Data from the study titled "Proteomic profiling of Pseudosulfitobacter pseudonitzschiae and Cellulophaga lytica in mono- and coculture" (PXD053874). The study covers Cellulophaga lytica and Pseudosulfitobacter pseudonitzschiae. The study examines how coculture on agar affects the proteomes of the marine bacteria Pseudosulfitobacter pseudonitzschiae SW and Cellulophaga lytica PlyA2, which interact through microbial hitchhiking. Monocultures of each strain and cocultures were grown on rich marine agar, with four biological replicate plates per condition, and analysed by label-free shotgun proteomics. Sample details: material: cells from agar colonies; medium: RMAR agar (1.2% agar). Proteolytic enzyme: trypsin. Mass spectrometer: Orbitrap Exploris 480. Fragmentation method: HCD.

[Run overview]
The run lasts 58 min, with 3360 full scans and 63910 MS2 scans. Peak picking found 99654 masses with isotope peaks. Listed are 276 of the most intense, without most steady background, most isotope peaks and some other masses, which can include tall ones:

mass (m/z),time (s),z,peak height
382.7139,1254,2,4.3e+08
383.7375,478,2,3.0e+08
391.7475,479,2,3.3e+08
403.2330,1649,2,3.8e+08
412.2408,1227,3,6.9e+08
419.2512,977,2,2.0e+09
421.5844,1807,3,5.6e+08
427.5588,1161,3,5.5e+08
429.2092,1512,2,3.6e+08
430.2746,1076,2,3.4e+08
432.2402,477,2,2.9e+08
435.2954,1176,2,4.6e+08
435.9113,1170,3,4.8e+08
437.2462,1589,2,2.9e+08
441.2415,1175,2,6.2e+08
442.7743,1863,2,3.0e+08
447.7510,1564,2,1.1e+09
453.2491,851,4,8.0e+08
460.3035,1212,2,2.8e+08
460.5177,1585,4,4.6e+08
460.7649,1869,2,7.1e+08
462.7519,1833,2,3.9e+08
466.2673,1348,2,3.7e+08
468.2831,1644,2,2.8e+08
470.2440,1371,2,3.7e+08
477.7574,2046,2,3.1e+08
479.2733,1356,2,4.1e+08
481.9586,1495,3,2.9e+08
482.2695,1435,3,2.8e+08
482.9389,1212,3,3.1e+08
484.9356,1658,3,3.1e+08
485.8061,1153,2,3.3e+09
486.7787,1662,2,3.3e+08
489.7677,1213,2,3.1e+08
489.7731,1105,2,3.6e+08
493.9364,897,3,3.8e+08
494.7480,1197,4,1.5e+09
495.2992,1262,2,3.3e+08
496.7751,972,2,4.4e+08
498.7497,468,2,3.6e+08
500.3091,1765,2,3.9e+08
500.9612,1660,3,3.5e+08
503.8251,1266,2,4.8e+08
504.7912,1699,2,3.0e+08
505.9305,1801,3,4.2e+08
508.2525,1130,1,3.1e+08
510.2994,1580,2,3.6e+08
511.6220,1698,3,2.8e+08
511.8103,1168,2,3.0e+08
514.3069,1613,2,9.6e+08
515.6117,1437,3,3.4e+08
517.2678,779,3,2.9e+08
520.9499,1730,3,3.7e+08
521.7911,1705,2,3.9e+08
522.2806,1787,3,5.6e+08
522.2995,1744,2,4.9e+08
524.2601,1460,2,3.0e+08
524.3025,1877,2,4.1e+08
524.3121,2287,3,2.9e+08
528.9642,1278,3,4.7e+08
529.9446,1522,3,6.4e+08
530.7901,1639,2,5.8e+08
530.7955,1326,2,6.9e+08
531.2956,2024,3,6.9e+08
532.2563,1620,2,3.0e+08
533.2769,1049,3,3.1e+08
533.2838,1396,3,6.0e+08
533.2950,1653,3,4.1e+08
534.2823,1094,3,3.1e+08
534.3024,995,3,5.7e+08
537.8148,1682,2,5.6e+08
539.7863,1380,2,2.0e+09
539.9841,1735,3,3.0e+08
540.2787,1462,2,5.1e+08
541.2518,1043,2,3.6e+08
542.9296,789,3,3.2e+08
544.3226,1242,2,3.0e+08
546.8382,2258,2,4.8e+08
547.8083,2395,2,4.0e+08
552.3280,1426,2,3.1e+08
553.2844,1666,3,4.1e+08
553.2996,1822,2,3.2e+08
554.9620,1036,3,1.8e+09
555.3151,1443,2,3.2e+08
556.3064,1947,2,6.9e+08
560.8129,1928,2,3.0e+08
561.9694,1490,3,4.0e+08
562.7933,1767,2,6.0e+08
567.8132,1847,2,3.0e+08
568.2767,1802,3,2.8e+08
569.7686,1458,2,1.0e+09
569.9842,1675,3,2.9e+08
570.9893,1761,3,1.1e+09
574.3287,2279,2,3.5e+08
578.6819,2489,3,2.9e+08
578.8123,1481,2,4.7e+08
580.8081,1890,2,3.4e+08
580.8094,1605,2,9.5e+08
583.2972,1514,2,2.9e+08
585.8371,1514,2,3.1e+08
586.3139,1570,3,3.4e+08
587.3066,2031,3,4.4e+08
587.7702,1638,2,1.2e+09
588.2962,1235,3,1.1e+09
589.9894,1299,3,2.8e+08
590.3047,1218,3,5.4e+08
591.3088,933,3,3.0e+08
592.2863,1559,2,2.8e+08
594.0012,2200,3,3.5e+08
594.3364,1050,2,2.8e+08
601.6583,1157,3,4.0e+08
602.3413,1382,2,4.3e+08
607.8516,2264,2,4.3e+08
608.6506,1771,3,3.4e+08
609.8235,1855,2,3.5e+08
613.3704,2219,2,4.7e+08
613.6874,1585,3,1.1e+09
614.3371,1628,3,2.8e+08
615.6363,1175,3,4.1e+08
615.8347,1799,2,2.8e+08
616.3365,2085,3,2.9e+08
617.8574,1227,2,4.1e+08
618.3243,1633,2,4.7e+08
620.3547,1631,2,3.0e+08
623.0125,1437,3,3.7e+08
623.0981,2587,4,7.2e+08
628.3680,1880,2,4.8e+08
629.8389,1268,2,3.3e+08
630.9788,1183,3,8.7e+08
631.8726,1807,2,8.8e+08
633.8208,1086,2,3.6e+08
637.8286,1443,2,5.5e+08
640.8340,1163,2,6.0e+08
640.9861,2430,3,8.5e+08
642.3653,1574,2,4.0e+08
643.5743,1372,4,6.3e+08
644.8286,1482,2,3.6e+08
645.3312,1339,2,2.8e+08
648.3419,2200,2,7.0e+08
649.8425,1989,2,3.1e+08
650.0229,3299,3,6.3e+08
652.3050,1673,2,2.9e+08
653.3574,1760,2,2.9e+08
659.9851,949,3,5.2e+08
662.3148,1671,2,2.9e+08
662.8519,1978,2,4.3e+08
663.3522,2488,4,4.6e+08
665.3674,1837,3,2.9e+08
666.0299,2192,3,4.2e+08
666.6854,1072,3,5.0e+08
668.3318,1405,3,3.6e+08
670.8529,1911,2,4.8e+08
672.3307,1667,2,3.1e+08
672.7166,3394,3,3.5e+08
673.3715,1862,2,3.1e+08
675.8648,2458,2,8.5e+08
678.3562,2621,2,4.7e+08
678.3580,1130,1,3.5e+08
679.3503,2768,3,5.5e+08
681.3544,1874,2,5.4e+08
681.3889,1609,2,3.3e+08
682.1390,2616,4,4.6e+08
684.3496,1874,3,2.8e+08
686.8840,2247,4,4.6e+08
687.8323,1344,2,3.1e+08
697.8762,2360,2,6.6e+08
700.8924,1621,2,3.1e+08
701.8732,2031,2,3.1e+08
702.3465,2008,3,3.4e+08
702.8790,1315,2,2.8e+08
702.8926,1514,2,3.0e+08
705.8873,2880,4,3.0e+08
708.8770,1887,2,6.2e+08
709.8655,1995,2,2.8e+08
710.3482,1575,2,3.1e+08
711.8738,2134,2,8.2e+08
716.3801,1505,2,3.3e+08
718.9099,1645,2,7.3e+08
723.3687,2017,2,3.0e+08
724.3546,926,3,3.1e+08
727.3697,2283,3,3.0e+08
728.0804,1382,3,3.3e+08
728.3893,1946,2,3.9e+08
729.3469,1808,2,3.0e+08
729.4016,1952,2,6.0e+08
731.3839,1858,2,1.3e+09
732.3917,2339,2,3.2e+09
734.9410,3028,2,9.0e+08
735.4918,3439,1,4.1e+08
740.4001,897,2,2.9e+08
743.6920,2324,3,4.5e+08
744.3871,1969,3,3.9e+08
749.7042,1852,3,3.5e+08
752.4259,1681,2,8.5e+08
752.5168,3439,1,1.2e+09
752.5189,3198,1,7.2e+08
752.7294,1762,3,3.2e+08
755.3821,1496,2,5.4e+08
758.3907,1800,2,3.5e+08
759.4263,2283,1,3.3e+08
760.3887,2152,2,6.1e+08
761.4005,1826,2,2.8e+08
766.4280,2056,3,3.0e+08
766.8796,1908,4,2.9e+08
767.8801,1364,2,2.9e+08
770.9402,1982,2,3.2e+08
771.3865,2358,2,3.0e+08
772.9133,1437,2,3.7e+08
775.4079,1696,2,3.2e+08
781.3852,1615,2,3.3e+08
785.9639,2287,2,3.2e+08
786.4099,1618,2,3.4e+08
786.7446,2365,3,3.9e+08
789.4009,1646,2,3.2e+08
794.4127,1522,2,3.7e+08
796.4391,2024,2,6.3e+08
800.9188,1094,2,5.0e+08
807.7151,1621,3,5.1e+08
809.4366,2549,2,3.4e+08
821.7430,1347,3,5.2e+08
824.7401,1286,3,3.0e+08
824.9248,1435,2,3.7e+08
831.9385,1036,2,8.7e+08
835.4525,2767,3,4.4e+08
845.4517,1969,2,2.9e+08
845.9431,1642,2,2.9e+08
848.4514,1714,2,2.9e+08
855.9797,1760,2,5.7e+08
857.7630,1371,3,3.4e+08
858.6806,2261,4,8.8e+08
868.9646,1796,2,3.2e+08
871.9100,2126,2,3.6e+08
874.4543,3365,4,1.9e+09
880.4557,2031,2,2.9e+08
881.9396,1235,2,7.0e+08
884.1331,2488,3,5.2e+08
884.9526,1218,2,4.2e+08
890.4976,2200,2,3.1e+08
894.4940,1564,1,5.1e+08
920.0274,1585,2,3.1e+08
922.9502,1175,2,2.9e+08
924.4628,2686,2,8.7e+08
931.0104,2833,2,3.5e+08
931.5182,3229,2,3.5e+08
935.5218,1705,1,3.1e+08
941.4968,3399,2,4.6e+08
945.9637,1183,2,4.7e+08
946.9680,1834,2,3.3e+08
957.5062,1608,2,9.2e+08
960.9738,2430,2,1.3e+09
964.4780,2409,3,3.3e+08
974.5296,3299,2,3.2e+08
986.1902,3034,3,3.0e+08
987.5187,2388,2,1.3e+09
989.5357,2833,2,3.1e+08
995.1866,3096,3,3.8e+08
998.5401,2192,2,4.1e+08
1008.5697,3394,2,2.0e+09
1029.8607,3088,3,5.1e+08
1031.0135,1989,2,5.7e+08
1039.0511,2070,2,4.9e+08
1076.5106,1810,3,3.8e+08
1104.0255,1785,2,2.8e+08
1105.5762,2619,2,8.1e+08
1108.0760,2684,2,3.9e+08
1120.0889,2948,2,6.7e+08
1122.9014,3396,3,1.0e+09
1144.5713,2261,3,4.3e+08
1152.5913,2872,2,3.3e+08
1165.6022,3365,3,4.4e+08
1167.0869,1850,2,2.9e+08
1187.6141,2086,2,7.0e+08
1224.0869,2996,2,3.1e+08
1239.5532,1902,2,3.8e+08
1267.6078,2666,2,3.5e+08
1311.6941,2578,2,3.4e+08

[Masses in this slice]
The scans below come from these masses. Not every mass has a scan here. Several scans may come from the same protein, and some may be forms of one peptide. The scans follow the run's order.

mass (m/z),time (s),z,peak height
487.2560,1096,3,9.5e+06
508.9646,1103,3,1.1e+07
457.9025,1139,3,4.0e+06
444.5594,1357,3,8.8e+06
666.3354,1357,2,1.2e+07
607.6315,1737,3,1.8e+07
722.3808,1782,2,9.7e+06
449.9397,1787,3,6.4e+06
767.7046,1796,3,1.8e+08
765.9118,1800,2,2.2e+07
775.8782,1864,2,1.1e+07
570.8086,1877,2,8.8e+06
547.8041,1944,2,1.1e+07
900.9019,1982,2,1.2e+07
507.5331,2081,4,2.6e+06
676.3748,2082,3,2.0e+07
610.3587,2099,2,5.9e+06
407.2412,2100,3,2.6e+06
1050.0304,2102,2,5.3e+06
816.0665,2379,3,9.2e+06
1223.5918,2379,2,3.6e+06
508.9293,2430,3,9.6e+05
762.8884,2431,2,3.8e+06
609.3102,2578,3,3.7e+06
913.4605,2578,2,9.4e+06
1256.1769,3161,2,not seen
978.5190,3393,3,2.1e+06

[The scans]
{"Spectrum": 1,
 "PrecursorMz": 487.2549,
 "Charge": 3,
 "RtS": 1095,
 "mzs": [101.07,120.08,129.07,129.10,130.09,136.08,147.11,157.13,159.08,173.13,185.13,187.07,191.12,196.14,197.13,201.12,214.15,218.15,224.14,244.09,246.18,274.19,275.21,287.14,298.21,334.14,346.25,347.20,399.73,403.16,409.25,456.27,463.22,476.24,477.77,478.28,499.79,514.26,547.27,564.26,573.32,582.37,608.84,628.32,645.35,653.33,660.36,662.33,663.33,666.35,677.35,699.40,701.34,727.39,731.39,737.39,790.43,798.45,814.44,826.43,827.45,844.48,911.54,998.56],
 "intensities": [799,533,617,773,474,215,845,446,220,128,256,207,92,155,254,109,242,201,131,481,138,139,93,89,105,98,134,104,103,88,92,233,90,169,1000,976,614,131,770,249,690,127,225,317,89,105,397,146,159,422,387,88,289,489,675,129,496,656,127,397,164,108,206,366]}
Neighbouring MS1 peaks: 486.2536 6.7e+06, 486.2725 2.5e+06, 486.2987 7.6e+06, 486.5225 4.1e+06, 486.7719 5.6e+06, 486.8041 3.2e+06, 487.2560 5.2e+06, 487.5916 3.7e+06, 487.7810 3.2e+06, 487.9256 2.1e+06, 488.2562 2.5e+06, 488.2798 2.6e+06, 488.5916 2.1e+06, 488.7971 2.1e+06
Best match: GADAFSLSEHVAKK
Posterior probability: 90%
Protein: DNA 3'-5' helicase (Celly_2771, F0RB11)
Identified fragments: a2 101.07; immonium F 120.08; b2 129.07; y1-H2O 129.10; y1-NH3 130.09; y1 147.11; b3 244.09; y2 275.21; internal-DAF 334.14; y3 346.25; y7++ 399.73; y8++ 456.27; y9++ 499.79; y10++ 573.32; y5 582.37; y11++ 608.84; y12++ 666.35; y7 798.45; y8 911.54; y9 998.56
Further peaks fit a co-eluting peptide: QLALAEEAK [z=2] - y2 218.15; y3 347.20; y4 476.24; y5 547.27; y6 660.36; y7 731.39; b8 826.43; y8 844.48

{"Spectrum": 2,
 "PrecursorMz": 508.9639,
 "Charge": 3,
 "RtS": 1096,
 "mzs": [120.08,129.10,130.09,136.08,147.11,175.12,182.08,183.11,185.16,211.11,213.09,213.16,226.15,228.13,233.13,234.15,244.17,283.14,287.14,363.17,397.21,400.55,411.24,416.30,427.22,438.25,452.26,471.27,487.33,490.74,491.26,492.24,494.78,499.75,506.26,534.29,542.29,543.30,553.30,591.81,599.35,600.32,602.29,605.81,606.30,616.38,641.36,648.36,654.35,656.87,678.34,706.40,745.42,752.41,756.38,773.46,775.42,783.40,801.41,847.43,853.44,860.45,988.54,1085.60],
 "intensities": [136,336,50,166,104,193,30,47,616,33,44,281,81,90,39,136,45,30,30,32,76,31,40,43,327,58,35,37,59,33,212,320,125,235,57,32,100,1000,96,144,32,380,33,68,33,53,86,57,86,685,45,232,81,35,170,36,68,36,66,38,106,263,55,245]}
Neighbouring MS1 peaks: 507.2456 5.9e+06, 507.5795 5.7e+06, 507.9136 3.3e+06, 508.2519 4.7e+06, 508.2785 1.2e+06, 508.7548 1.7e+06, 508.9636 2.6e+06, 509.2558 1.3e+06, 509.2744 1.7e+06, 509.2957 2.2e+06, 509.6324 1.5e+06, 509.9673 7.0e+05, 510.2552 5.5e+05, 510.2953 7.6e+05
Best match: LVINPKDEEALKR
Posterior probability: 99%
Protein: DNA 3'-5' helicase (Celly_2771, F0RB11)
Identified fragments: y1 175.12; a2 185.16; b2 213.16; internal-PK 226.15; internal-IN 228.13; y10+++ 400.55; y3 416.30; y11+++ 438.25; y12+++ 471.27; y4 487.33; y8++ 494.78; y9-H2O++ 534.29; y9++ 543.30; y10-NH3++ 591.81; y5-NH3 599.35; y10++ 600.32; y5 616.38; y11-NH3++ 648.36; y11++ 656.87; y12++ 706.40; y6 745.42; y7 860.45; y8 988.54; y9 1085.60

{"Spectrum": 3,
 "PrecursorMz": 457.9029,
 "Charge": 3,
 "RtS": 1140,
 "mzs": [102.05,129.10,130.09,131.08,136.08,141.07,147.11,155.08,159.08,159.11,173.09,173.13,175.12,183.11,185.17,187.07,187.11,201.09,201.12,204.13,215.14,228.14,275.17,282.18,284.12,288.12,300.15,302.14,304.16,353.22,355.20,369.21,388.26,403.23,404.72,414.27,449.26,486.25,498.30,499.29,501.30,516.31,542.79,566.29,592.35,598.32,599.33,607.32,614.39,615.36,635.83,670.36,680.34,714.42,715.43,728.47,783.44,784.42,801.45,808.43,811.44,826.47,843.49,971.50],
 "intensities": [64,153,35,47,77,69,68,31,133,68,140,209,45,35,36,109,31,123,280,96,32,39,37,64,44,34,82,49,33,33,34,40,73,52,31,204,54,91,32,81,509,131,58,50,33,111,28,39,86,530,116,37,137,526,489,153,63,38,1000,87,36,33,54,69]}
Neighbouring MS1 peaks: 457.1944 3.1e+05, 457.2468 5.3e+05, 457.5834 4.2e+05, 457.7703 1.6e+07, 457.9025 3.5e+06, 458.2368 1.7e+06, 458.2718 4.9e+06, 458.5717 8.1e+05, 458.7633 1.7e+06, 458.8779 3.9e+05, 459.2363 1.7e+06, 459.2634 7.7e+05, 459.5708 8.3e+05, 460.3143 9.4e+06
Best match: TGEIYKNYVER
Posterior probability: 99%
Protein: DNA 3'-5' helicase (Celly_2771, F0RB11)
Identified fragments: immonium E 102.05; a2 131.08; immonium Y 136.08; b2-H2O 141.07; b2 159.08; y1 175.12; b3 288.12; y2 304.16; y3 403.23; y6++ 404.72; y7++ 486.25; y8++ 542.79; y4 566.29; y9++ 607.32; y10++ 635.83; y5 680.34; y6 808.43; y7 971.50
Further peaks fit a co-eluting peptide: ISVNSPIGK [z=2] - y1 147.11; b2 201.12; y2 204.13; y4 414.27; y5 501.30; b6 598.32; y7 714.42; y8 801.45

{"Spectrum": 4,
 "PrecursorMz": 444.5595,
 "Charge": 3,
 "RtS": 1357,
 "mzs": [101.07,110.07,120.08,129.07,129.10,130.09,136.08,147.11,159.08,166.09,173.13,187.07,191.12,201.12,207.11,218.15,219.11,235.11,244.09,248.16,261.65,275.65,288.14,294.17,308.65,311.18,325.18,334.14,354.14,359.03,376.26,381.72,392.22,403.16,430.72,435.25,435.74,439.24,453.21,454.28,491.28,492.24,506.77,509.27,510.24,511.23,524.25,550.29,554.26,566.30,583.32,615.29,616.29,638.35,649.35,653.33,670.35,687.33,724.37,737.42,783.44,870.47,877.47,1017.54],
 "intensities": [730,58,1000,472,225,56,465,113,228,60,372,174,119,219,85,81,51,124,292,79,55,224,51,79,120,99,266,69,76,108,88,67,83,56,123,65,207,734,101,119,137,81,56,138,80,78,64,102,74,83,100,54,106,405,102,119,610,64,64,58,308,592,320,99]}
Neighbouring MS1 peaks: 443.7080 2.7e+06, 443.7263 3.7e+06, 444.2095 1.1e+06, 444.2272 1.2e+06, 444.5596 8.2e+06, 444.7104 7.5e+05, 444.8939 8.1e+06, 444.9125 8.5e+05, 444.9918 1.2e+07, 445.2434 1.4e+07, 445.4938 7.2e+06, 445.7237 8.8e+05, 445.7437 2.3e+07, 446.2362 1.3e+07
Compared with scan 1, this peptide measures about 128.09 Da lighter. The peaks in common include scan 1's b2, b3 and y1. Shifted by that mass, divided by the ion's charge: scan 1's y5 to 454.28 (y4 here), y7 to 670.35 (y6 here), y8 to 783.44 (y7 here), y8++ to 392.22 (y7++ here), y9 to 870.47 (y8 here).
Best match: GADAFSLSEHVAK
Posterior probability: 99%
Protein: DNA 3'-5' helicase (Celly_2771, F0RB11)
Identified fragments: a2 101.07; immonium H 110.07; immonium F 120.08; b2 129.07; y1-H2O 129.10; y1-NH3 130.09; y1 147.11; internal-AD-CO 159.08; internal-AD 187.07; internal-AF-CO 191.12; y2-NH3 201.12; internal-FS-CO 207.11; y2 218.15; internal-AF 219.11; internal-FS 235.11; b3 244.09; internal-DAF 334.14; internal-SEH 354.14; y7++ 392.22; y8++ 435.74; internal-SEHV 453.21; y4 454.28; y9++ 509.27; y5-NH3 566.30; y5 583.32; y6-NH3 653.33; y6 670.35; y7 783.44; y8 870.47; y9 1017.54

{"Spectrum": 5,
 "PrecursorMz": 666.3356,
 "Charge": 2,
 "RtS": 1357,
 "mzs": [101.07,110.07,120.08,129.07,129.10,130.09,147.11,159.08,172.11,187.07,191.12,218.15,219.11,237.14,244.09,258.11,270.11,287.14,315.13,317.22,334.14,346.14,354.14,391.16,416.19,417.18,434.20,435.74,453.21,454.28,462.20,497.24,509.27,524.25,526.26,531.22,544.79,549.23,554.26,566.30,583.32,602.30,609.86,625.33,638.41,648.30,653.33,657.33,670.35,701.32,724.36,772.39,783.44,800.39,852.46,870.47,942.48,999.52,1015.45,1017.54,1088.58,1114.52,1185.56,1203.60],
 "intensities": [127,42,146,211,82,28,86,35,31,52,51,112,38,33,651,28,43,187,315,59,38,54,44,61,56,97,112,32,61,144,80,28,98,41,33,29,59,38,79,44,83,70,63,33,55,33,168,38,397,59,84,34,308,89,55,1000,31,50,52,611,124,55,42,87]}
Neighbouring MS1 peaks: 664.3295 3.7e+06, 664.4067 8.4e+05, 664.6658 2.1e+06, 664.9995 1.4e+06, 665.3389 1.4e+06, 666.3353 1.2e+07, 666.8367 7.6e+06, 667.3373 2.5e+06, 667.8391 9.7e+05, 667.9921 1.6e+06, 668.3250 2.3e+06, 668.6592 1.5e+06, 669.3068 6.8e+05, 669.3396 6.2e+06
The same neutral mass as scan 4, at another charge and at about the same time. Recurring here: that scan's y4, y5, y6, y7, y8, y8++, y9 and y9++.
Best match: GADAFSLSEHVAK
Posterior probability: 99%
Protein: DNA 3'-5' helicase (Celly_2771, F0RB11)
Identified fragments: a2 101.07; immonium H 110.07; immonium F 120.08; b2 129.07; y1-H2O 129.10; y1-NH3 130.09; y1 147.11; internal-AD-CO 159.08; internal-AD 187.07; internal-AF-CO 191.12; y2 218.15; internal-AF 219.11; internal-HV 237.14; b3 244.09; internal-ADA 258.11; a4 287.14; b4 315.13; y3 317.22; internal-DAF 334.14; internal-SEH 354.14; a5 434.20; y8++ 435.74; internal-SEHV 453.21; y4 454.28; b5 462.20; y9++ 509.27; b6-H2O 531.22; y10++ 544.79; b6 549.23; y5-NH3 566.30; y5 583.32; y11++ 602.30; y6-NH3 653.33; precursor-H2O++ 657.33; y6 670.35; y7 783.44; y8-H2O 852.46; y8 870.47; y9-H2O 999.52; b10 1015.45; y9 1017.54; y10 1088.58; b11 1114.52; b12 1185.56; y11 1203.60

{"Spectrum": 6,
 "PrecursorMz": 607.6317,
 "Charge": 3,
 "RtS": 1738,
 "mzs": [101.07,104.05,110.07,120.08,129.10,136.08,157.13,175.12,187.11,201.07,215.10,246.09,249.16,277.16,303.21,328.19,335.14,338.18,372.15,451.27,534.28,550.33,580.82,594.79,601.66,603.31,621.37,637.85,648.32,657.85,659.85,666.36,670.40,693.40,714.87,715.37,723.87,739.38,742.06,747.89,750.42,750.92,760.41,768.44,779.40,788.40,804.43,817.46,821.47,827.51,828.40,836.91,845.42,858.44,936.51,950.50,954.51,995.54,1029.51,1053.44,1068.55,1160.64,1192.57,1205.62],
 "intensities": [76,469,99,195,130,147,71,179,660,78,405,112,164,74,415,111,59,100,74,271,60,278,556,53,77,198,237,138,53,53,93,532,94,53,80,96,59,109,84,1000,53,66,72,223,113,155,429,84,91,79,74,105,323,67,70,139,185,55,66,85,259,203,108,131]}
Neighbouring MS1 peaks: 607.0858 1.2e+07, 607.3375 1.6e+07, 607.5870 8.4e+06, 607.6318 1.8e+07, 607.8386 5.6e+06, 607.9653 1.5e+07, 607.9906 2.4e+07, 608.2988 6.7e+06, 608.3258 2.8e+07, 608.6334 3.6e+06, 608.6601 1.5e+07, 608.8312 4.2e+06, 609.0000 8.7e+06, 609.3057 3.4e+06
Best match: MNEQLHNGEFAVLYR
Posterior probability: 99%
Protein: DNA 3'-5' helicase (Celly_2771, F0RB11)
Identified fragments: immonium Q 101.07; immonium M 104.05; immonium H 110.07; immonium F 120.08; immonium Y 136.08; y1 175.12; b2 246.09; y2 338.18; internal-NEQ 372.15; y3 451.27; y4 550.33; y10-NH3++ 594.79; y10++ 603.31; y5 621.37; y11++ 659.85; y12-H2O++ 714.87; y12-H2O++ isotope 715.37; y12++ 723.87; y6 768.44; y13-H2O++ 779.40; y13++ 788.40; y14-NH3++ 836.91; y14++ 845.42; y8 954.51; b9 1053.44; y9 1068.55; y10 1205.62

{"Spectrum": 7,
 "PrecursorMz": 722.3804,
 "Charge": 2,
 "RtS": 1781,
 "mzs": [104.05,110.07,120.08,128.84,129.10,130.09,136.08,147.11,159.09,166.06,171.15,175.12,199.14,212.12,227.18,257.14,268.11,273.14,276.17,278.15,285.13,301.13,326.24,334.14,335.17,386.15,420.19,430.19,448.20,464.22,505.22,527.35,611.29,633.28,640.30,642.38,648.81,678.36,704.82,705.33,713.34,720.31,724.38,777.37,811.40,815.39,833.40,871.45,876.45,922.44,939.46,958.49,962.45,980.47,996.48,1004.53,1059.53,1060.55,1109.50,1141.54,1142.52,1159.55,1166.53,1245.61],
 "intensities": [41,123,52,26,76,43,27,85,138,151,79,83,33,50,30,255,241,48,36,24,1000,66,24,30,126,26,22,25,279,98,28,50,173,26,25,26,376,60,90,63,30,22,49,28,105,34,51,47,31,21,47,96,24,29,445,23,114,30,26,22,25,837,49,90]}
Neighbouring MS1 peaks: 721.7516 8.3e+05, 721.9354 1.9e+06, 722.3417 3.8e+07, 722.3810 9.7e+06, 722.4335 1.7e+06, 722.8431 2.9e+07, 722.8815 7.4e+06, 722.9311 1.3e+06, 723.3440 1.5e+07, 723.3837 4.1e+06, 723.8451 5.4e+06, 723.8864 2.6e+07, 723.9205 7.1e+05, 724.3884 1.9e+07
Best match: VVWTSNDDGPLIK
Posterior probability: 90%
Protein: DNA 3'-5' helicase (Celly_2771, F0RB11)
Identified fragments: y1-H2O 129.10; y1-NH3 130.09; y1 147.11; immonium W 159.09; a2 171.15; b2 199.14; y5 527.35; y6 642.38; y8 871.45; y9 958.49; y10 1059.53; y11 1245.61

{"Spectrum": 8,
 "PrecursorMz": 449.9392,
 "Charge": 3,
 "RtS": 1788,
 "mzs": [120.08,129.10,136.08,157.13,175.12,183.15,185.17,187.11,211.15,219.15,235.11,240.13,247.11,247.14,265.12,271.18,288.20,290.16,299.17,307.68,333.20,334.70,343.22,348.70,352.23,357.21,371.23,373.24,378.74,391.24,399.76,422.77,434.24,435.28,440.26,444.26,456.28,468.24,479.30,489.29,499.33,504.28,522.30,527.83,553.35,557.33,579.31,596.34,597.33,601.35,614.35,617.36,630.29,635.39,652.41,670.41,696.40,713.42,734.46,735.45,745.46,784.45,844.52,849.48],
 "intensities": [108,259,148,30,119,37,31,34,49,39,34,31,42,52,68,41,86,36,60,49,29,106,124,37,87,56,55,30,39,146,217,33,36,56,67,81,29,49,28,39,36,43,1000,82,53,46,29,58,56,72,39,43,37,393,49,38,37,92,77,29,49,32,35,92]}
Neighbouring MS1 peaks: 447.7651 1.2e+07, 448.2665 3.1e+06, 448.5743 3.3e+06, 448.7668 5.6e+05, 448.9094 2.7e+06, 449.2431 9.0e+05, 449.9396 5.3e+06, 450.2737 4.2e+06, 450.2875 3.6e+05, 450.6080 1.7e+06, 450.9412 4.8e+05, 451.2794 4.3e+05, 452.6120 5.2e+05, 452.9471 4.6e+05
Best match: KEIKDVLAYLR
Posterior probability: 99%
Protein: DNA 3'-5' helicase (Celly_2771, F0RB11)
Identified fragments: immonium Y 136.08; y1 175.12; internal-AY 235.11; b2-H2O 240.13; y2-NH3 271.18; y2 288.20; b5-NH3++ 299.17; b5++ 307.68; b6-NH3++ 348.70; b6++ 357.21; b3 371.23; y3-NH3 434.24; precursor-NH3+++ 444.26; internal-IKDV 456.28; y8++ 489.29; b4 499.33; y4 522.30; b5-H2O 596.34; b5-NH3 597.33; y10-H2O++ 601.35; b5 614.35; y5 635.39; b6-NH3 696.40; b6 713.42; y6 734.46; y7 849.48

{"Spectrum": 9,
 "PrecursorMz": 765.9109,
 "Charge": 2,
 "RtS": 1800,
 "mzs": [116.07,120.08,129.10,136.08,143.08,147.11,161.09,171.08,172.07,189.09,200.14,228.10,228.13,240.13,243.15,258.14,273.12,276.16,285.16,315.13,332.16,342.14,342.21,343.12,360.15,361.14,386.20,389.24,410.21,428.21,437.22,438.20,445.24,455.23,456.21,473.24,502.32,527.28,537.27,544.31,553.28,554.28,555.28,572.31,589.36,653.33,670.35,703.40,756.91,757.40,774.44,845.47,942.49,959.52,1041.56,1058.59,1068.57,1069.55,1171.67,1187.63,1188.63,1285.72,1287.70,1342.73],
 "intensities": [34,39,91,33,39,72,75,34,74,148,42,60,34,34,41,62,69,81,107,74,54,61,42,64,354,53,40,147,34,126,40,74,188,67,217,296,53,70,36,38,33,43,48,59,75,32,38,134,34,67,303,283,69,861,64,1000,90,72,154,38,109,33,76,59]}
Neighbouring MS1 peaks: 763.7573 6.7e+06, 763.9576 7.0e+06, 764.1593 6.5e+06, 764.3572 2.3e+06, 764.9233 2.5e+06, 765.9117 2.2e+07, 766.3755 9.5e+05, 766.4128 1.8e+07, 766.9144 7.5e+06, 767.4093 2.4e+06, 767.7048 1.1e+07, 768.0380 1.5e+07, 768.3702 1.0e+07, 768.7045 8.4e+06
Best match: STGNIVNAANSIIEK
Posterior probability: 99%
Protein: DNA 3'-5' helicase (Celly_2771, F0RB11)
Identified fragments: y1-H2O 129.10; internal-AA 143.08; y1 147.11; a2 161.09; b2-H2O 171.08; internal-GN 172.07; b2 189.09; b3-H2O 228.10; y2-H2O 258.14; internal-TGN 273.12; y2 276.16; internal-GNI 285.16; a4 332.16; b4-H2O 342.14; b4-NH3 343.12; b4 360.15; internal-TGNI 386.20; y3 389.24; a5 445.24; b5-H2O 455.23; b5-NH3 456.21; b5 473.24; y4 502.32; a6 544.31; b6-NH3 555.28; b6 572.31; y5 589.36; y6 703.40; precursor-H2O++ 756.91; y7 774.44; y8 845.47; y9-NH3 942.49; y9 959.52; y10-NH3 1041.56; y10 1058.59; y11 1171.67; y12 1285.72; y13 1342.73

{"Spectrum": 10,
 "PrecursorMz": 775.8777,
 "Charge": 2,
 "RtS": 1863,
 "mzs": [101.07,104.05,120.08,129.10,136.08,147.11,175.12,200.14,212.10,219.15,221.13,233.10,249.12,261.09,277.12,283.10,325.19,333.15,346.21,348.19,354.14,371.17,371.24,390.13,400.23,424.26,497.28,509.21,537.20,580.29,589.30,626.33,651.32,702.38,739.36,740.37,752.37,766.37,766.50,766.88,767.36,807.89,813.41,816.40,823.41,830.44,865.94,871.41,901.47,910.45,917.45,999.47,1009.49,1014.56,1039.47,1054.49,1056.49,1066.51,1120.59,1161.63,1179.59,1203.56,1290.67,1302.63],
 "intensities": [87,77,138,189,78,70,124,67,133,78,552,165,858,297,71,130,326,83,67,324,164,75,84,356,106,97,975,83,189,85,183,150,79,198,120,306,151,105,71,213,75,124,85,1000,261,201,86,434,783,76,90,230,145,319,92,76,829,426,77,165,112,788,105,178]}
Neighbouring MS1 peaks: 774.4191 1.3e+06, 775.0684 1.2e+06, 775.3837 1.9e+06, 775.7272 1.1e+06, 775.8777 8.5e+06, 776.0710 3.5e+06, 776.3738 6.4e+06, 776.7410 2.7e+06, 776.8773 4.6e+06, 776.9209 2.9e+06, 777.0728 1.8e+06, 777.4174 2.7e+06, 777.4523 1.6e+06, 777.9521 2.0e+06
Best match: MEEFIAQLNEAQK
Posterior probability: 90%
Protein: DNA 3'-5' helicase (Celly_2771, F0RB11)
Identified fragments: immonium Q 101.07; immonium M 104.05; immonium F 120.08; y1-H2O 129.10; y1 147.11; a2 233.10; b2 261.09; y3 346.21; b3 390.13; a4 509.21; b4 537.20; y5 589.30; y6 702.38; precursor-H2O++ 766.88; y7-NH3 813.41; y7 830.44; y8 901.47; y9 1014.56; y10 1161.63; y11 1290.67

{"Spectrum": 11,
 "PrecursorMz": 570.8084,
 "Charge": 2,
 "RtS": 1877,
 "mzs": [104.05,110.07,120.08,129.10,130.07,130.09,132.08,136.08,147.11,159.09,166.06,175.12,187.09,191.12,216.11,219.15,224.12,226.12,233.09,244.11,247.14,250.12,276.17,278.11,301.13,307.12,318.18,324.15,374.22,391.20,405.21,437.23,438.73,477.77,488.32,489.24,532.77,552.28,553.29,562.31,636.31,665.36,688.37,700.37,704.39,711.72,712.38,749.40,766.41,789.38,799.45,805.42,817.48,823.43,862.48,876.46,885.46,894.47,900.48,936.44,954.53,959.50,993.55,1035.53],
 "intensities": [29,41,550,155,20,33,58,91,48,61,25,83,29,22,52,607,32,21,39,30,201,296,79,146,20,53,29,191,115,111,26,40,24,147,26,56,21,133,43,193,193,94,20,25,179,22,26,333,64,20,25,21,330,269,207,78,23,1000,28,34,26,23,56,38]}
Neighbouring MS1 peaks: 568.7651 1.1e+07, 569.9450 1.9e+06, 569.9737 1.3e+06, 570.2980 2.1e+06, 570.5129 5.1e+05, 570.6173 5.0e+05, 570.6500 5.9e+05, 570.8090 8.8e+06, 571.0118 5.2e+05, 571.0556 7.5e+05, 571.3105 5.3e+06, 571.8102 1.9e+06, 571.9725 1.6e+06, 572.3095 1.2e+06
Best match: FVAGTIFETR
Posterior probability: 99%
Protein: DNA 3'-5' helicase (Celly_2771, F0RB11)
Identified fragments: immonium F 120.08; y1 175.12; a2 219.15; b2 247.14; y2 276.17; b3 318.18; y3 405.21; y8-H2O++ 438.73; y4 552.28; y5 665.36; y6 766.41; y7-H2O 805.42; y7 823.43; y8-H2O 876.46; y8 894.47; y9 993.55

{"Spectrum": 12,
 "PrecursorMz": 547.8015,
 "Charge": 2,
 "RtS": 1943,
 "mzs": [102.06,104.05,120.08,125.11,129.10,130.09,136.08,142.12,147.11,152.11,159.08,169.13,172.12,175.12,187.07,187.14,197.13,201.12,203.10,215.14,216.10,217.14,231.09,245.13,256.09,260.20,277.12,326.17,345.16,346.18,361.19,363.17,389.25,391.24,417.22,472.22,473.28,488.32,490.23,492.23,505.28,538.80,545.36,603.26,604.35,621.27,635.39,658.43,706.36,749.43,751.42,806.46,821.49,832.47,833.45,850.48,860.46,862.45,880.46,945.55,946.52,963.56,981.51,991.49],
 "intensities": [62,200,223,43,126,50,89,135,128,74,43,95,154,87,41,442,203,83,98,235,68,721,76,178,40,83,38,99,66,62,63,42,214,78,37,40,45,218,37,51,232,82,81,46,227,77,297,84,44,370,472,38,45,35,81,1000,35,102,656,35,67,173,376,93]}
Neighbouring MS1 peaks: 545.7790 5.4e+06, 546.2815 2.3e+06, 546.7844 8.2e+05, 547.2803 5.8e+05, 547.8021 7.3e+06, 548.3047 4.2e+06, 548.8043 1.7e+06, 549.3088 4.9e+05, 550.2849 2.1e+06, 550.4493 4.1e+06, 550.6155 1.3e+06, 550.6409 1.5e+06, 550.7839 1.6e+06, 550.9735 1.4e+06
Best match: LTEFVNMIK
Posterior probability: 99%
Protein: DNA 3'-5' helicase (Celly_2771, F0RB11)
Identified fragments: immonium E 102.06; immonium M 104.05; immonium F 120.08; y1-H2O 129.10; y1-NH3 130.09; y1 147.11; a2 187.14; b2-H2O 197.13; b2 215.14; internal-MI-CO 217.14; internal-MI 245.13; y2 260.20; internal-EF 277.12; b3-H2O 326.17; internal-FVN 361.19; y3 391.24; internal-EFVN 490.23; internal-FVNM 492.23; y4 505.28; precursor-H2O++ 538.80; y5 604.35; y6 751.42; y7-H2O 862.45; y7 880.46; y8 981.51

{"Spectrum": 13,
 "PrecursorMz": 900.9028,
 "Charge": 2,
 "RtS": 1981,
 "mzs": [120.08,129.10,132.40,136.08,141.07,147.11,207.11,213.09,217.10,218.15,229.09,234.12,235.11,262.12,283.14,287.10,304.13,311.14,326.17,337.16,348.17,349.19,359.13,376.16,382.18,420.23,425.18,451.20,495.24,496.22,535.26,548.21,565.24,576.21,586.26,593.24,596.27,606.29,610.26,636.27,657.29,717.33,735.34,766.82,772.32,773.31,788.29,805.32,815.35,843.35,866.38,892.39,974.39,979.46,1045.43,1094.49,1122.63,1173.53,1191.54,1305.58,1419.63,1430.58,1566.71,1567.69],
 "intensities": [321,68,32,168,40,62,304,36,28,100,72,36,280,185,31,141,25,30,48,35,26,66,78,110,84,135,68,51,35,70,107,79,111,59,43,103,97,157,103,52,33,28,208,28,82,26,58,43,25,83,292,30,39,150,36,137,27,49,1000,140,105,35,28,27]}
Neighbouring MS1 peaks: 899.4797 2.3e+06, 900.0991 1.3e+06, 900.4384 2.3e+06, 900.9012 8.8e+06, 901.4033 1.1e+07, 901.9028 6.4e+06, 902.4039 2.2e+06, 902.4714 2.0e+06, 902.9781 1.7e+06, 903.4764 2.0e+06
Best match: AYFNNPDLMEADAMAK
Posterior probability: 99%
Protein: DNA 3'-5' helicase (Celly_2771, F0RB11)
Identified fragments: immonium F 120.08; y1-H2O 129.10; immonium Y 136.08; y1 147.11; a2 207.11; internal-PD 213.09; b2-H2O 217.10; y2 218.15; internal-NN 229.09; internal-FN-CO 234.12; b2 235.11; internal-FN 262.12; internal-YF-CO 283.14; internal-YF 311.14; internal-PDL 326.17; y3 349.19; internal-FNN 376.16; b3 382.18; y4 420.23; y8-NH3++ 425.18; b4 496.22; y5 535.26; internal-PDLME 586.26; b5-NH3 593.24; y11++ 596.27; y6 606.29; b5 610.26; internal-PDLMEA 657.29; y7-H2O 717.33; y7 735.34; b7-NH3 805.32; y8 866.38; precursor-NH3++ 892.39; y9 979.46; y10 1094.49; y11-H2O 1173.53; y11 1191.54; y12 1305.58; y13 1419.63; y14 1566.71

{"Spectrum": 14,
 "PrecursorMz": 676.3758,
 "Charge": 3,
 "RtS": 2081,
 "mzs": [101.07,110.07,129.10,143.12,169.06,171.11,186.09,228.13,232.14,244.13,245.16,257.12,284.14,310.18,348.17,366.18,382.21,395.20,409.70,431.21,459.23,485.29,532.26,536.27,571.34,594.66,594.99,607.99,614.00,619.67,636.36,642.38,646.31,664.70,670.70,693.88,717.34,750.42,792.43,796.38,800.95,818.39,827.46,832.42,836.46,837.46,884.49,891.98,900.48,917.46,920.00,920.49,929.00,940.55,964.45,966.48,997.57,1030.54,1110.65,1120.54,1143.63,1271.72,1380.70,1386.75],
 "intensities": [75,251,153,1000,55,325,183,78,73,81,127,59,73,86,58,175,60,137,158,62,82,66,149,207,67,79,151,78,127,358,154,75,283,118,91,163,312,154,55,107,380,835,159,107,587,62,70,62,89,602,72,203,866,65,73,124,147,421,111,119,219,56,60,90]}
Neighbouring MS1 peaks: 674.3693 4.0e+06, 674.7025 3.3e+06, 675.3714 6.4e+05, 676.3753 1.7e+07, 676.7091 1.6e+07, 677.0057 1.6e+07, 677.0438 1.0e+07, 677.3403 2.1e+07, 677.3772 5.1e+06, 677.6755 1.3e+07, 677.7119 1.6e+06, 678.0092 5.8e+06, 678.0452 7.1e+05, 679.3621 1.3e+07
Best match: GIGQATIDKLLVTANHYGR
Posterior probability: 99%
Protein: DNA 3'-5' helicase (Celly_2771, F0RB11)
Identified fragments: immonium Q 101.07; immonium H 110.07; a2 143.12; b2 171.11; internal-GQ 186.09; b3 228.13; y2 232.14; internal-DK 244.13; internal-GQA 257.12; y3 395.20; y7++ 409.70; y8++ 459.23; y4 532.26; y17+++ 619.67; y11++ 636.36; y5 646.31; precursor-NH3+++ 670.70; y12++ 693.88; y6 717.34; y13++ 750.42; y14-NH3++ 792.43; y14++ 800.95; y7 818.39; y15-H2O++ 827.46; y15++ 836.46; b9 884.49; y16-NH3++ 891.98; y8 917.46; y17-H2O++ 920.00; y17-NH3++ 920.49; y17++ 929.00; b10 997.57; y9 1030.54; b11 1110.65; y10 1143.63; y11 1271.72; y12 1386.75
Further peaks fit a co-eluting peptide: DIHPWFIGVQYHPEYK [z=3] - y2 310.18; b3 366.18; y4 536.27; b6 796.38; y7 964.45; b8 966.48; y9 1120.54; y11 1380.70

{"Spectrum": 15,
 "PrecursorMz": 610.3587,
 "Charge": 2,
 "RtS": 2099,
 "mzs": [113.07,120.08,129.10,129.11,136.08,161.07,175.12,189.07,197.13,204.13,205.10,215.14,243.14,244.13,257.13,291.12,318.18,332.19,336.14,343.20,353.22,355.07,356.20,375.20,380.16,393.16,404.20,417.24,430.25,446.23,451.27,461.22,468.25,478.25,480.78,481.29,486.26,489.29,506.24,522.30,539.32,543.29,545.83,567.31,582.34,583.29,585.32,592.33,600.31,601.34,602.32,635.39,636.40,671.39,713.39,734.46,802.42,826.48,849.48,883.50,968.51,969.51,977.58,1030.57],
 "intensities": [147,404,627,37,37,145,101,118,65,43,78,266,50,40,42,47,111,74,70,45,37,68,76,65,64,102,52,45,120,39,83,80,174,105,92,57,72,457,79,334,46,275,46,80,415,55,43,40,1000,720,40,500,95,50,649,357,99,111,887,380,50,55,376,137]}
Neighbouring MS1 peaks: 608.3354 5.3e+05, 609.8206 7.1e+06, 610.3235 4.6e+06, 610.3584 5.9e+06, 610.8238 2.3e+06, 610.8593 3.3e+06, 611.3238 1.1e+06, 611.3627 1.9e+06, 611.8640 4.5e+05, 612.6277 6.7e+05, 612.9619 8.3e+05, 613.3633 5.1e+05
Relative to scan 8, the neutral mass is about 128.09 Da lighter. Shared peaks include scan 8's y1, y4, y5, y6, y7 and y8++. Shifted by that mass: that scan's b3 to 243.14 (b2 here), b5 to 486.26 (b4 here), b6 to 585.32 (b5 here).
Best match: EIKDVLAYLR
Posterior probability: 99%
Protein: DNA 3'-5' helicase (Celly_2771, F0RB11)
Identified fragments: immonium R 129.11; immonium Y 136.08; y1 175.12; a2 215.14; b2 243.14; internal-KD 244.13; internal-KDV 343.20; b3-H2O 353.22; y3 451.27; b4-H2O 468.25; y8-NH3++ 480.78; b4 486.26; y8++ 489.29; y4 522.30; y9++ 545.83; b5-H2O 567.31; b5 585.32; precursor-H2O++ 601.34; y5 635.39; y6 734.46; y7 849.48; y8 977.58
Further peaks fit a co-eluting peptide: GMFGLLGPNGAGK [z=2] - b2 189.07; y2 204.13; y4 332.19; b3 336.14; b4 393.16; y5 446.23; b5 506.24; y6 543.29; y7 600.31; y8 713.39; y9 826.48; y10 883.50; y11 1030.57

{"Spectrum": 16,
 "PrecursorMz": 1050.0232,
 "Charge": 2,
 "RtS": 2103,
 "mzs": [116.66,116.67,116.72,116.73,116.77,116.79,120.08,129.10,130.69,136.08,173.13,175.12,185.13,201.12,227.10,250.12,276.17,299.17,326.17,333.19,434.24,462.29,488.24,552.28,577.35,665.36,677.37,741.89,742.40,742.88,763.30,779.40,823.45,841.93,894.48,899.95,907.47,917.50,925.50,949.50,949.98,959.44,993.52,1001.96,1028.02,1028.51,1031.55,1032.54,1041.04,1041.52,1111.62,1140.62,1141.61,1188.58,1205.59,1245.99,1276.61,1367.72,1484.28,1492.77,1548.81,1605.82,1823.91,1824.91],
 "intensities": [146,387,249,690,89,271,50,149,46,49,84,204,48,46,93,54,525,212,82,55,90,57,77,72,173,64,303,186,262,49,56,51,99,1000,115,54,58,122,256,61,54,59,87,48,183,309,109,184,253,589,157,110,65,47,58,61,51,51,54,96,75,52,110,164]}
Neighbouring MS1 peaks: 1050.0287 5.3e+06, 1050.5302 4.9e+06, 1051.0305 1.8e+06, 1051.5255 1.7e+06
Compared with scan 11, this peptide measures about 958.43 Da heavier. Recurring here: scan 11's y1, y2, y4, y5, y7 and y8. Shifted by that mass: that scan's b2 to 1205.59 (b11 here), b3 to 1276.61 (b12 here).
Best match: SITDAEEGRFVAGTIFETR
Posterior probability: 99%
Protein: DNA 3'-5' helicase (Celly_2771, F0RB11)
Identified fragments: immonium F 120.08; a2 173.13; y1 175.12; b2 201.12; y2 276.17; b5 488.24; y4 552.28; y5 665.36; y12++ 677.37; y13++ 741.89; y13++ isotope 742.40; y7 823.45; y15++ 841.93; y8 894.48; y17++ 949.98; b9 959.44; y9 993.52; precursor-H2O++ 1041.04; precursor-NH3++ 1041.52; y10 1140.62; b11 1205.59; b12 1276.61; b17 1823.91; b17 isotope 1824.91

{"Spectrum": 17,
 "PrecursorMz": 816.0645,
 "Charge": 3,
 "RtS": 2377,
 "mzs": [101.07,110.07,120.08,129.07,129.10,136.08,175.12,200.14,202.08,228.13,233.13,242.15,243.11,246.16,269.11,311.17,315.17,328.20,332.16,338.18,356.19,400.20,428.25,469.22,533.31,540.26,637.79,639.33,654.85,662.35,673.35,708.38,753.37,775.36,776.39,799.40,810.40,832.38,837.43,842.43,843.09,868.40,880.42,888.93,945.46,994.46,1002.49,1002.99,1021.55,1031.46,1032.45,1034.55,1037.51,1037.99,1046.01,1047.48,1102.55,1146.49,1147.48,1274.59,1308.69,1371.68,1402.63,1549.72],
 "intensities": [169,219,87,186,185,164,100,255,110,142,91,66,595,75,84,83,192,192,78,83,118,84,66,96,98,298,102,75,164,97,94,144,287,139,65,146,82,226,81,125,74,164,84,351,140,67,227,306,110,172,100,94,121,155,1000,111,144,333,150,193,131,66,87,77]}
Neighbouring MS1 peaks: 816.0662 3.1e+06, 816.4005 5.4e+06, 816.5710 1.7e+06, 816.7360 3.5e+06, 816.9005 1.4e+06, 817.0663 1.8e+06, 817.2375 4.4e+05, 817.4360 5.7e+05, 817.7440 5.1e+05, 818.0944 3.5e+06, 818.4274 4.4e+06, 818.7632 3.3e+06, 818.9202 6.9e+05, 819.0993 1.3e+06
Best match: GANISNILNFQKDYDNVAMYR
Posterior probability: 99%
Protein: DNA 3'-5' helicase (Celly_2771, F0RB11)
Identified fragments: a2 101.07; immonium F 120.08; b2 129.07; immonium Y 136.08; y1 175.12; internal-NI-CO 200.14; internal-SN 202.08; internal-NI 228.13; b3 243.11; internal-NIS 315.17; a4 328.20; y2 338.18; b4 356.19; internal-ISNI 428.25; y3 469.22; y4 540.26; y10++ 637.79; y5 639.33; y6 753.37; y12++ 775.36; precursor-NH3+++ 810.40; y13++ 832.38; y7 868.40; y14-NH3++ 880.42; y14++ 888.93; y15++ 945.46; y16++ 1002.49; y16++ isotope 1002.99; y8 1031.46; y17-NH3++ 1037.51; y17++ 1046.01; y18++ 1102.55; y9 1146.49; y10 1274.59; y11 1402.63; y12 1549.72

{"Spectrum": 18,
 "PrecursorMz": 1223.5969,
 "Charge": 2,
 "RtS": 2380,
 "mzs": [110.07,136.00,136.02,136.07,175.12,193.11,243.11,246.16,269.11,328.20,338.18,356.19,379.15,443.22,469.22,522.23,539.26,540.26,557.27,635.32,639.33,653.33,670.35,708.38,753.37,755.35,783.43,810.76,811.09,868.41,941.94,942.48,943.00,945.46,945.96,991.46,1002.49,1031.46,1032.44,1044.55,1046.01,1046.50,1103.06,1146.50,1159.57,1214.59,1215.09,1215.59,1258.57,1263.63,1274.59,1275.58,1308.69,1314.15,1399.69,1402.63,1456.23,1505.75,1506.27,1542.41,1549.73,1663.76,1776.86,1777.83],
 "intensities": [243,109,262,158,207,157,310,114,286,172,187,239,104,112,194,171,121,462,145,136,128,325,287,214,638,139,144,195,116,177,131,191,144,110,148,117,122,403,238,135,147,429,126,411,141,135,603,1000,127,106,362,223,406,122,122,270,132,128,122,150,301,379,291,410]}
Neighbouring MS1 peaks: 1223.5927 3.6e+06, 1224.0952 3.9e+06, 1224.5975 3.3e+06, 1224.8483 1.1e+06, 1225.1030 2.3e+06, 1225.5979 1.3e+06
The same neutral mass as scan 17, in a different charge state and at about the same time. The peaks in common include scan 17's y8, y9, y10, y11, y12, y15++, y16++ and y17++.
Best match: GANISNILNFQKDYDNVAMYR
Posterior probability: 99%
Protein: DNA 3'-5' helicase (Celly_2771, F0RB11)
Identified fragments: immonium Y 136.07; y1 175.12; b3 243.11; a4 328.20; y2 338.18; b4 356.19; b5 443.22; y3 469.22; b6-H2O 539.26; y4 540.26; b6 557.27; y5 639.33; b7-NH3 653.33; b7 670.35; b13++ 708.38; y6 753.37; b8 783.43; y7 868.41; y15++ 945.46; y15++ isotope 945.96; y16++ 1002.49; y8 1031.46; b10 1044.55; y17++ 1046.01; b19-NH3++ 1046.50; y9 1146.50; y19++ 1159.57; precursor-H2O++ 1214.59; precursor-NH3++ 1215.09; precursor-NH3++ isotope 1215.59; y10 1274.59; y11 1402.63; y12 1549.73; y13 1663.76; y14 1776.86

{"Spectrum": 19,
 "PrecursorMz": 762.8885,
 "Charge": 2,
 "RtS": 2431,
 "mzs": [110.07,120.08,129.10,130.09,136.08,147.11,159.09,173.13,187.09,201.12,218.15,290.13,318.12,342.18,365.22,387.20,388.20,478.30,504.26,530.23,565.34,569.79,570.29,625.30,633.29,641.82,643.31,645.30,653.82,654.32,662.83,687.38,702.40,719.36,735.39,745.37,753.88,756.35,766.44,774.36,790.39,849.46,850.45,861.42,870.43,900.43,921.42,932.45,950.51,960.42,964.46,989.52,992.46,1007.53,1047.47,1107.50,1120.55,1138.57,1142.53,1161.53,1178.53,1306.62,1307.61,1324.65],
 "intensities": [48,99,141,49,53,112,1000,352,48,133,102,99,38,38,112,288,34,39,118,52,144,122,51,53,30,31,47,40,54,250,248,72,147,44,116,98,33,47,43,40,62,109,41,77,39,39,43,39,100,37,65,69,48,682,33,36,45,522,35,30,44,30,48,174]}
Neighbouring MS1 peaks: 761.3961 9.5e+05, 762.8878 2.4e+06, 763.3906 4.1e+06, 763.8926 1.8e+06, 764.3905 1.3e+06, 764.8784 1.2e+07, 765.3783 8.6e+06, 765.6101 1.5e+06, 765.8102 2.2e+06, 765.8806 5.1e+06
Best match: SLWMGTFHSIFAK
Posterior probability: 99%
Protein: DNA 3'-5' helicase (Celly_2771, F0RB11)
Identified fragments: immonium H 110.07; immonium F 120.08; y1-H2O 129.10; y1-NH3 130.09; y1 147.11; immonium W 159.09; a2 173.13; b2 201.12; y2 218.15; y3 365.22; b3 387.20; y4 478.30; y9++ 504.26; y5 565.34; y10++ 569.79; y11-H2O++ 653.82; b11++ 654.32; y11++ 662.83; y6 702.40; y12++ 719.36; precursor-H2O++ 753.88; y7 849.46; y8 950.51; y9-H2O 989.52; y9 1007.53; b9 1047.47; y10-H2O 1120.55; y10 1138.57; b10-H2O 1142.53; y11-H2O 1306.62; b11 1307.61; y11 1324.65

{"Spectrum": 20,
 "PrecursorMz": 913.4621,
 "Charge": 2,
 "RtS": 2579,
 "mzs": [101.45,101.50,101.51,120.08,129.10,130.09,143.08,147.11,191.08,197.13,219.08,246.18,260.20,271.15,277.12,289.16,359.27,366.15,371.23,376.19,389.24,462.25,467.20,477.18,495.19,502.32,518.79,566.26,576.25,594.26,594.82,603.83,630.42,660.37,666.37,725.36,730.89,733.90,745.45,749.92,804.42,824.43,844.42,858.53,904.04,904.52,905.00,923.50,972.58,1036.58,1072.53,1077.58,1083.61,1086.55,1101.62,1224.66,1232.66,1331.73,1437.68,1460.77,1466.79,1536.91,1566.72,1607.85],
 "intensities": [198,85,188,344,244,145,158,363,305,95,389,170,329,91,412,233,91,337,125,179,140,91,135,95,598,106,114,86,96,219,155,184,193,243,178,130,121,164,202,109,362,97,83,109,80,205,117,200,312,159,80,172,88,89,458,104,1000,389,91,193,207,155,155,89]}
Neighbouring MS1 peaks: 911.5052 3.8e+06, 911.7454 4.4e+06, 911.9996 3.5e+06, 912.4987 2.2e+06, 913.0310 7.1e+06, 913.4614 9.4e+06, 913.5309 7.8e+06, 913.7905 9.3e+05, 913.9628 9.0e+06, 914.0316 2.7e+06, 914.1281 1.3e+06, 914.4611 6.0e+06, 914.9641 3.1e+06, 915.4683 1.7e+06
Best match: SMFEVMENIDKIELK
Posterior probability: 99%
Protein: DNA 3'-5' helicase (Celly_2771, F0RB11)
Identified fragments: immonium F 120.08; y1-H2O 129.10; y1-NH3 130.09; y1 147.11; a2 191.08; b2 219.08; y2 260.20; internal-FE 277.12; b3 366.15; y3-H2O 371.23; internal-FEV 376.19; y3 389.24; a4 467.20; b4-H2O 477.18; b4 495.19; y4 502.32; a5 566.26; b5-H2O 576.25; b5 594.26; y5 630.42; y11++ 666.37; y12++ 730.89; y6 745.45; y13++ 804.42; y7 858.53; y8 972.58; y9-H2O 1083.61; y9 1101.62; y10 1232.66; y11 1331.73; b12 1437.68; y12 1460.77; b13 1566.72; y13 1607.85
Further peaks fit a co-eluting peptide: NRPIEDVVISTIEIVK [z=2] - y2 246.18; b2 271.15; y3 359.27; b6 725.36; b7 824.43; b8 923.50; b9 1036.58; b11 1224.66; b13 1466.79

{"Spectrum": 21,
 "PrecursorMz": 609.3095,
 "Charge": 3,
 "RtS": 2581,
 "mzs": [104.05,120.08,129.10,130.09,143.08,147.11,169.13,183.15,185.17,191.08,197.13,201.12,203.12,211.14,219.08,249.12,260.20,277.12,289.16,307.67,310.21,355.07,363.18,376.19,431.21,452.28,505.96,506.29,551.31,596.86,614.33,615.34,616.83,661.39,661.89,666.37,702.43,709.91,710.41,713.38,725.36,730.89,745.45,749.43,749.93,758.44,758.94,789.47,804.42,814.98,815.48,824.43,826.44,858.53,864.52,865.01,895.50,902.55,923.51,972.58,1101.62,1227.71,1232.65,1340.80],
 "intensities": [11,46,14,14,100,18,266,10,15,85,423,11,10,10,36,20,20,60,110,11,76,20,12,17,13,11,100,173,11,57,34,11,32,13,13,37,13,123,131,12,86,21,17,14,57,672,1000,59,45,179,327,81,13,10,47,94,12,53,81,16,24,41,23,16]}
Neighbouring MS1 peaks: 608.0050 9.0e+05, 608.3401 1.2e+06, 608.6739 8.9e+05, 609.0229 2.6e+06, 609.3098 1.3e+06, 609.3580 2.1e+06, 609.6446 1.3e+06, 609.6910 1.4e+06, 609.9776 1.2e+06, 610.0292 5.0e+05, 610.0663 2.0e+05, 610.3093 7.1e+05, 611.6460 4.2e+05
Same neutral mass as scan 20, at another charge and at about the same time. Shared peaks include scan 20's y6, y7, y8, y9, y10, y11++, y12++ and y13++.
Best match: SMFEVMENIDKIELK
Posterior probability: 90%
Protein: DNA 3'-5' helicase (Celly_2771, F0RB11)
Identified fragments: immonium M 104.05; immonium F 120.08; y1-H2O 129.10; y1-NH3 130.09; y1 147.11; a2 191.08; b2 219.08; y2 260.20; y9++ 551.31; y10++ 616.83; y11++ 666.37; y12++ 730.89; y6 745.45; y13++ 804.42; y7 858.53; y8 972.58; y9 1101.62; y10 1232.65
Further peaks fit a co-eluting peptide: NRPIEDVVISTIEIVK [z=3] - b6 725.36; y7 789.47; b7 824.43; y8 902.55

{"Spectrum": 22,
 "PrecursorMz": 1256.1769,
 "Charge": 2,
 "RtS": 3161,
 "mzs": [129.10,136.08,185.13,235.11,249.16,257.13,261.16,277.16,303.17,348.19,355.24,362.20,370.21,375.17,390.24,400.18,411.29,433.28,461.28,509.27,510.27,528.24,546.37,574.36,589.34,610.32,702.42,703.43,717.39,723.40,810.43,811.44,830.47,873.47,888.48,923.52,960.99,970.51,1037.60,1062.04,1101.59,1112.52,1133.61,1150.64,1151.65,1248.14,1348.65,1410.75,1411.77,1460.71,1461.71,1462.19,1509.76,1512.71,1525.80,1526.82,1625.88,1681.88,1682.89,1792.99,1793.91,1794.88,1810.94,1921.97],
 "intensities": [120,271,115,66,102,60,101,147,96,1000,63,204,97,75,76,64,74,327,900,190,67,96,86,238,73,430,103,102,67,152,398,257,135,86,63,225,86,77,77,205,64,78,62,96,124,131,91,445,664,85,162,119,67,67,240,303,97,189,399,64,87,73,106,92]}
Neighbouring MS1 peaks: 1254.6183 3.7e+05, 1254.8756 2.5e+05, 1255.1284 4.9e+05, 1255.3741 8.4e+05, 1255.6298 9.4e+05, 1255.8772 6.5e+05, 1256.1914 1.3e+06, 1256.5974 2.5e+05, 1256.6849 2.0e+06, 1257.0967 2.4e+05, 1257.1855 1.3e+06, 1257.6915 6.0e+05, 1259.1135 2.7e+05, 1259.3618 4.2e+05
Best match: IAYLIQQGVDPYNILSLTFTNK
Posterior probability: 99%
Protein: DNA 3'-5' helicase (Celly_2771, F0RB11)
Identified fragments: y1-H2O 129.10; immonium Y 136.08; b2 185.13; internal-AY 235.11; internal-YL-CO 249.16; internal-QQ 257.13; y2 261.16; internal-YL 277.16; b3 348.19; internal-LIQ 355.24; y3 362.20; internal-IQQ 370.21; internal-QGVD 400.18; a4 433.28; b4 461.28; y4 509.27; a5 546.37; b5 574.36; y5 610.32; b6 702.42; y6 723.40; y7 810.43; b7 830.47; y8 923.52; y17-NH3++ 960.99; b10 1101.59; y10-NH3 1133.61; y10 1150.64; y10 isotope 1151.65; y12 1410.75; y12 isotope 1411.77; y13 1525.80; y15 1681.88

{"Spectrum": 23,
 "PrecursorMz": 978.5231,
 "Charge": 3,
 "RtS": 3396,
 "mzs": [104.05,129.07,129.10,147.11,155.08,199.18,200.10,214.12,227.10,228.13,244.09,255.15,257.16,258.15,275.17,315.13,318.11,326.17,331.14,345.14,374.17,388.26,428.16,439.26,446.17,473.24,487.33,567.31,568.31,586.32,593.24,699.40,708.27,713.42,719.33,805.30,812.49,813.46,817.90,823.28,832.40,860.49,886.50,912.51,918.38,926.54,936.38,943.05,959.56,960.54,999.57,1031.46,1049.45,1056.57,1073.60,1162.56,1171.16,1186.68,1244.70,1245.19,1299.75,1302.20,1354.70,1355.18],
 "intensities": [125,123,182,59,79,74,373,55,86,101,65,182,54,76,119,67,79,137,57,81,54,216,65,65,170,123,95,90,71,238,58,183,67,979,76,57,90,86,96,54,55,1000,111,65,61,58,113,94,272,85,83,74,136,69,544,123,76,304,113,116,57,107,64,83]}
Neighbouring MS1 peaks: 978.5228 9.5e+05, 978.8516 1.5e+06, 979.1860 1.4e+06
Best match: AGAMDFDDLLLKTNELLNVFPEVLQK
Posterior probability: 99%
Protein: DNA 3'-5' helicase (Celly_2771, F0RB11)
Identified fragments: immonium M 104.05; b2 129.07; y1-H2O 129.10; y1 147.11; b3 200.10; internal-NV 214.12; internal-PE 227.10; internal-LN 228.13; internal-NE 244.09; y2-H2O 257.16; y2-NH3 258.15; y2 275.17; internal-AMD 318.11; internal-PEV 326.17; b4 331.14; internal-TNE 345.14; internal-FPE 374.17; y3 388.26; b5-H2O 428.16; internal-PEVL 439.26; b5 446.17; internal-KTNE 473.24; y4 487.33; internal-PEVLQ 567.31; b6 593.24; b7 708.27; y6 713.42; b15++ 817.90; y7 860.49; y15++ 886.50; b9 936.38; y16++ 943.05; y8 959.56; y9-NH3 1056.57; y9 1073.60; y20++ 1171.16; y10 1186.68; y21++ 1244.70; y22++ 1302.20

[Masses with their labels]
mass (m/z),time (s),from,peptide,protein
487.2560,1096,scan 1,GADAFSLSEHVAKK,DNA 3'-5' helicase (F0RB11)
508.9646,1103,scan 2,LVINPKDEEALKR,DNA 3'-5' helicase (F0RB11)
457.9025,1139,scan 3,TGEIYKNYVER,DNA 3'-5' helicase (F0RB11)
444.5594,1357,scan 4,GADAFSLSEHVAK,DNA 3'-5' helicase (F0RB11)
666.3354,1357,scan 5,GADAFSLSEHVAK,DNA 3'-5' helicase (F0RB11)
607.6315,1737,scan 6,MNEQLHNGEFAVLYR,DNA 3'-5' helicase (F0RB11)
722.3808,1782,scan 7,VVWTSNDDGPLIK,DNA 3'-5' helicase (F0RB11)
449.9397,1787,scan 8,KEIKDVLAYLR,DNA 3'-5' helicase (F0RB11)
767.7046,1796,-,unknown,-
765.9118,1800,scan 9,STGNIVNAANSIIEK,DNA 3'-5' helicase (F0RB11)
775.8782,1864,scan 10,MEEFIAQLNEAQK,DNA 3'-5' helicase (F0RB11)
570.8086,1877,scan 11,FVAGTIFETR,DNA 3'-5' helicase (F0RB11)
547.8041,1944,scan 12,LTEFVNMIK,DNA 3'-5' helicase (F0RB11)
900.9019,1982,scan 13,AYFNNPDLMEADAMAK,DNA 3'-5' helicase (F0RB11)
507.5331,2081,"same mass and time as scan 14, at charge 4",GIGQATIDKLLVTANHYGR,DNA 3'-5' helicase (F0RB11)
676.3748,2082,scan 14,GIGQATIDKLLVTANHYGR,DNA 3'-5' helicase (F0RB11)
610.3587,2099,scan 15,EIKDVLAYLR,DNA 3'-5' helicase (F0RB11)
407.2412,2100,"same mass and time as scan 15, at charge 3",EIKDVLAYLR,DNA 3'-5' helicase (F0RB11)
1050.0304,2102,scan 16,SITDAEEGRFVAGTIFETR,DNA 3'-5' helicase (F0RB11)
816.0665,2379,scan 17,GANISNILNFQKDYDNVAMYR,DNA 3'-5' helicase (F0RB11)
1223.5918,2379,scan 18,GANISNILNFQKDYDNVAMYR,DNA 3'-5' helicase (F0RB11)
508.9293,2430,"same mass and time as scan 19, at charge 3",SLWMGTFHSIFAK,DNA 3'-5' helicase (F0RB11)
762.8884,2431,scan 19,SLWMGTFHSIFAK,DNA 3'-5' helicase (F0RB11)
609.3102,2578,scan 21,SMFEVMENIDKIELK,DNA 3'-5' helicase (F0RB11)
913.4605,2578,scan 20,SMFEVMENIDKIELK,DNA 3'-5' helicase (F0RB11)
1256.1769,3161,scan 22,IAYLIQQGVDPYNILSLTFTNK,DNA 3'-5' helicase (F0RB11)
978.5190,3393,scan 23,AGAMDFDDLLLKTNELLNVFPEVLQK,DNA 3'-5' helicase (F0RB11)

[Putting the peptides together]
- Scans 1, 2, 3, 4, 5, 6, 7, 8, 9, 10, 11, 12, 13, 14, 15, 16, 17, 18, 19, 20, 21, 22 and 23: 20 peptides of DNA 3'-5' helicase (Celly_2771, F0RB11). These scans cover residues 1-13, 41-62, 82-94, 156-171, 175-185, 189-214, 263-283, 290-304, 312-324, 328-361, 392-415, 423-456, 465-473 and 481-494 of its 773 residues.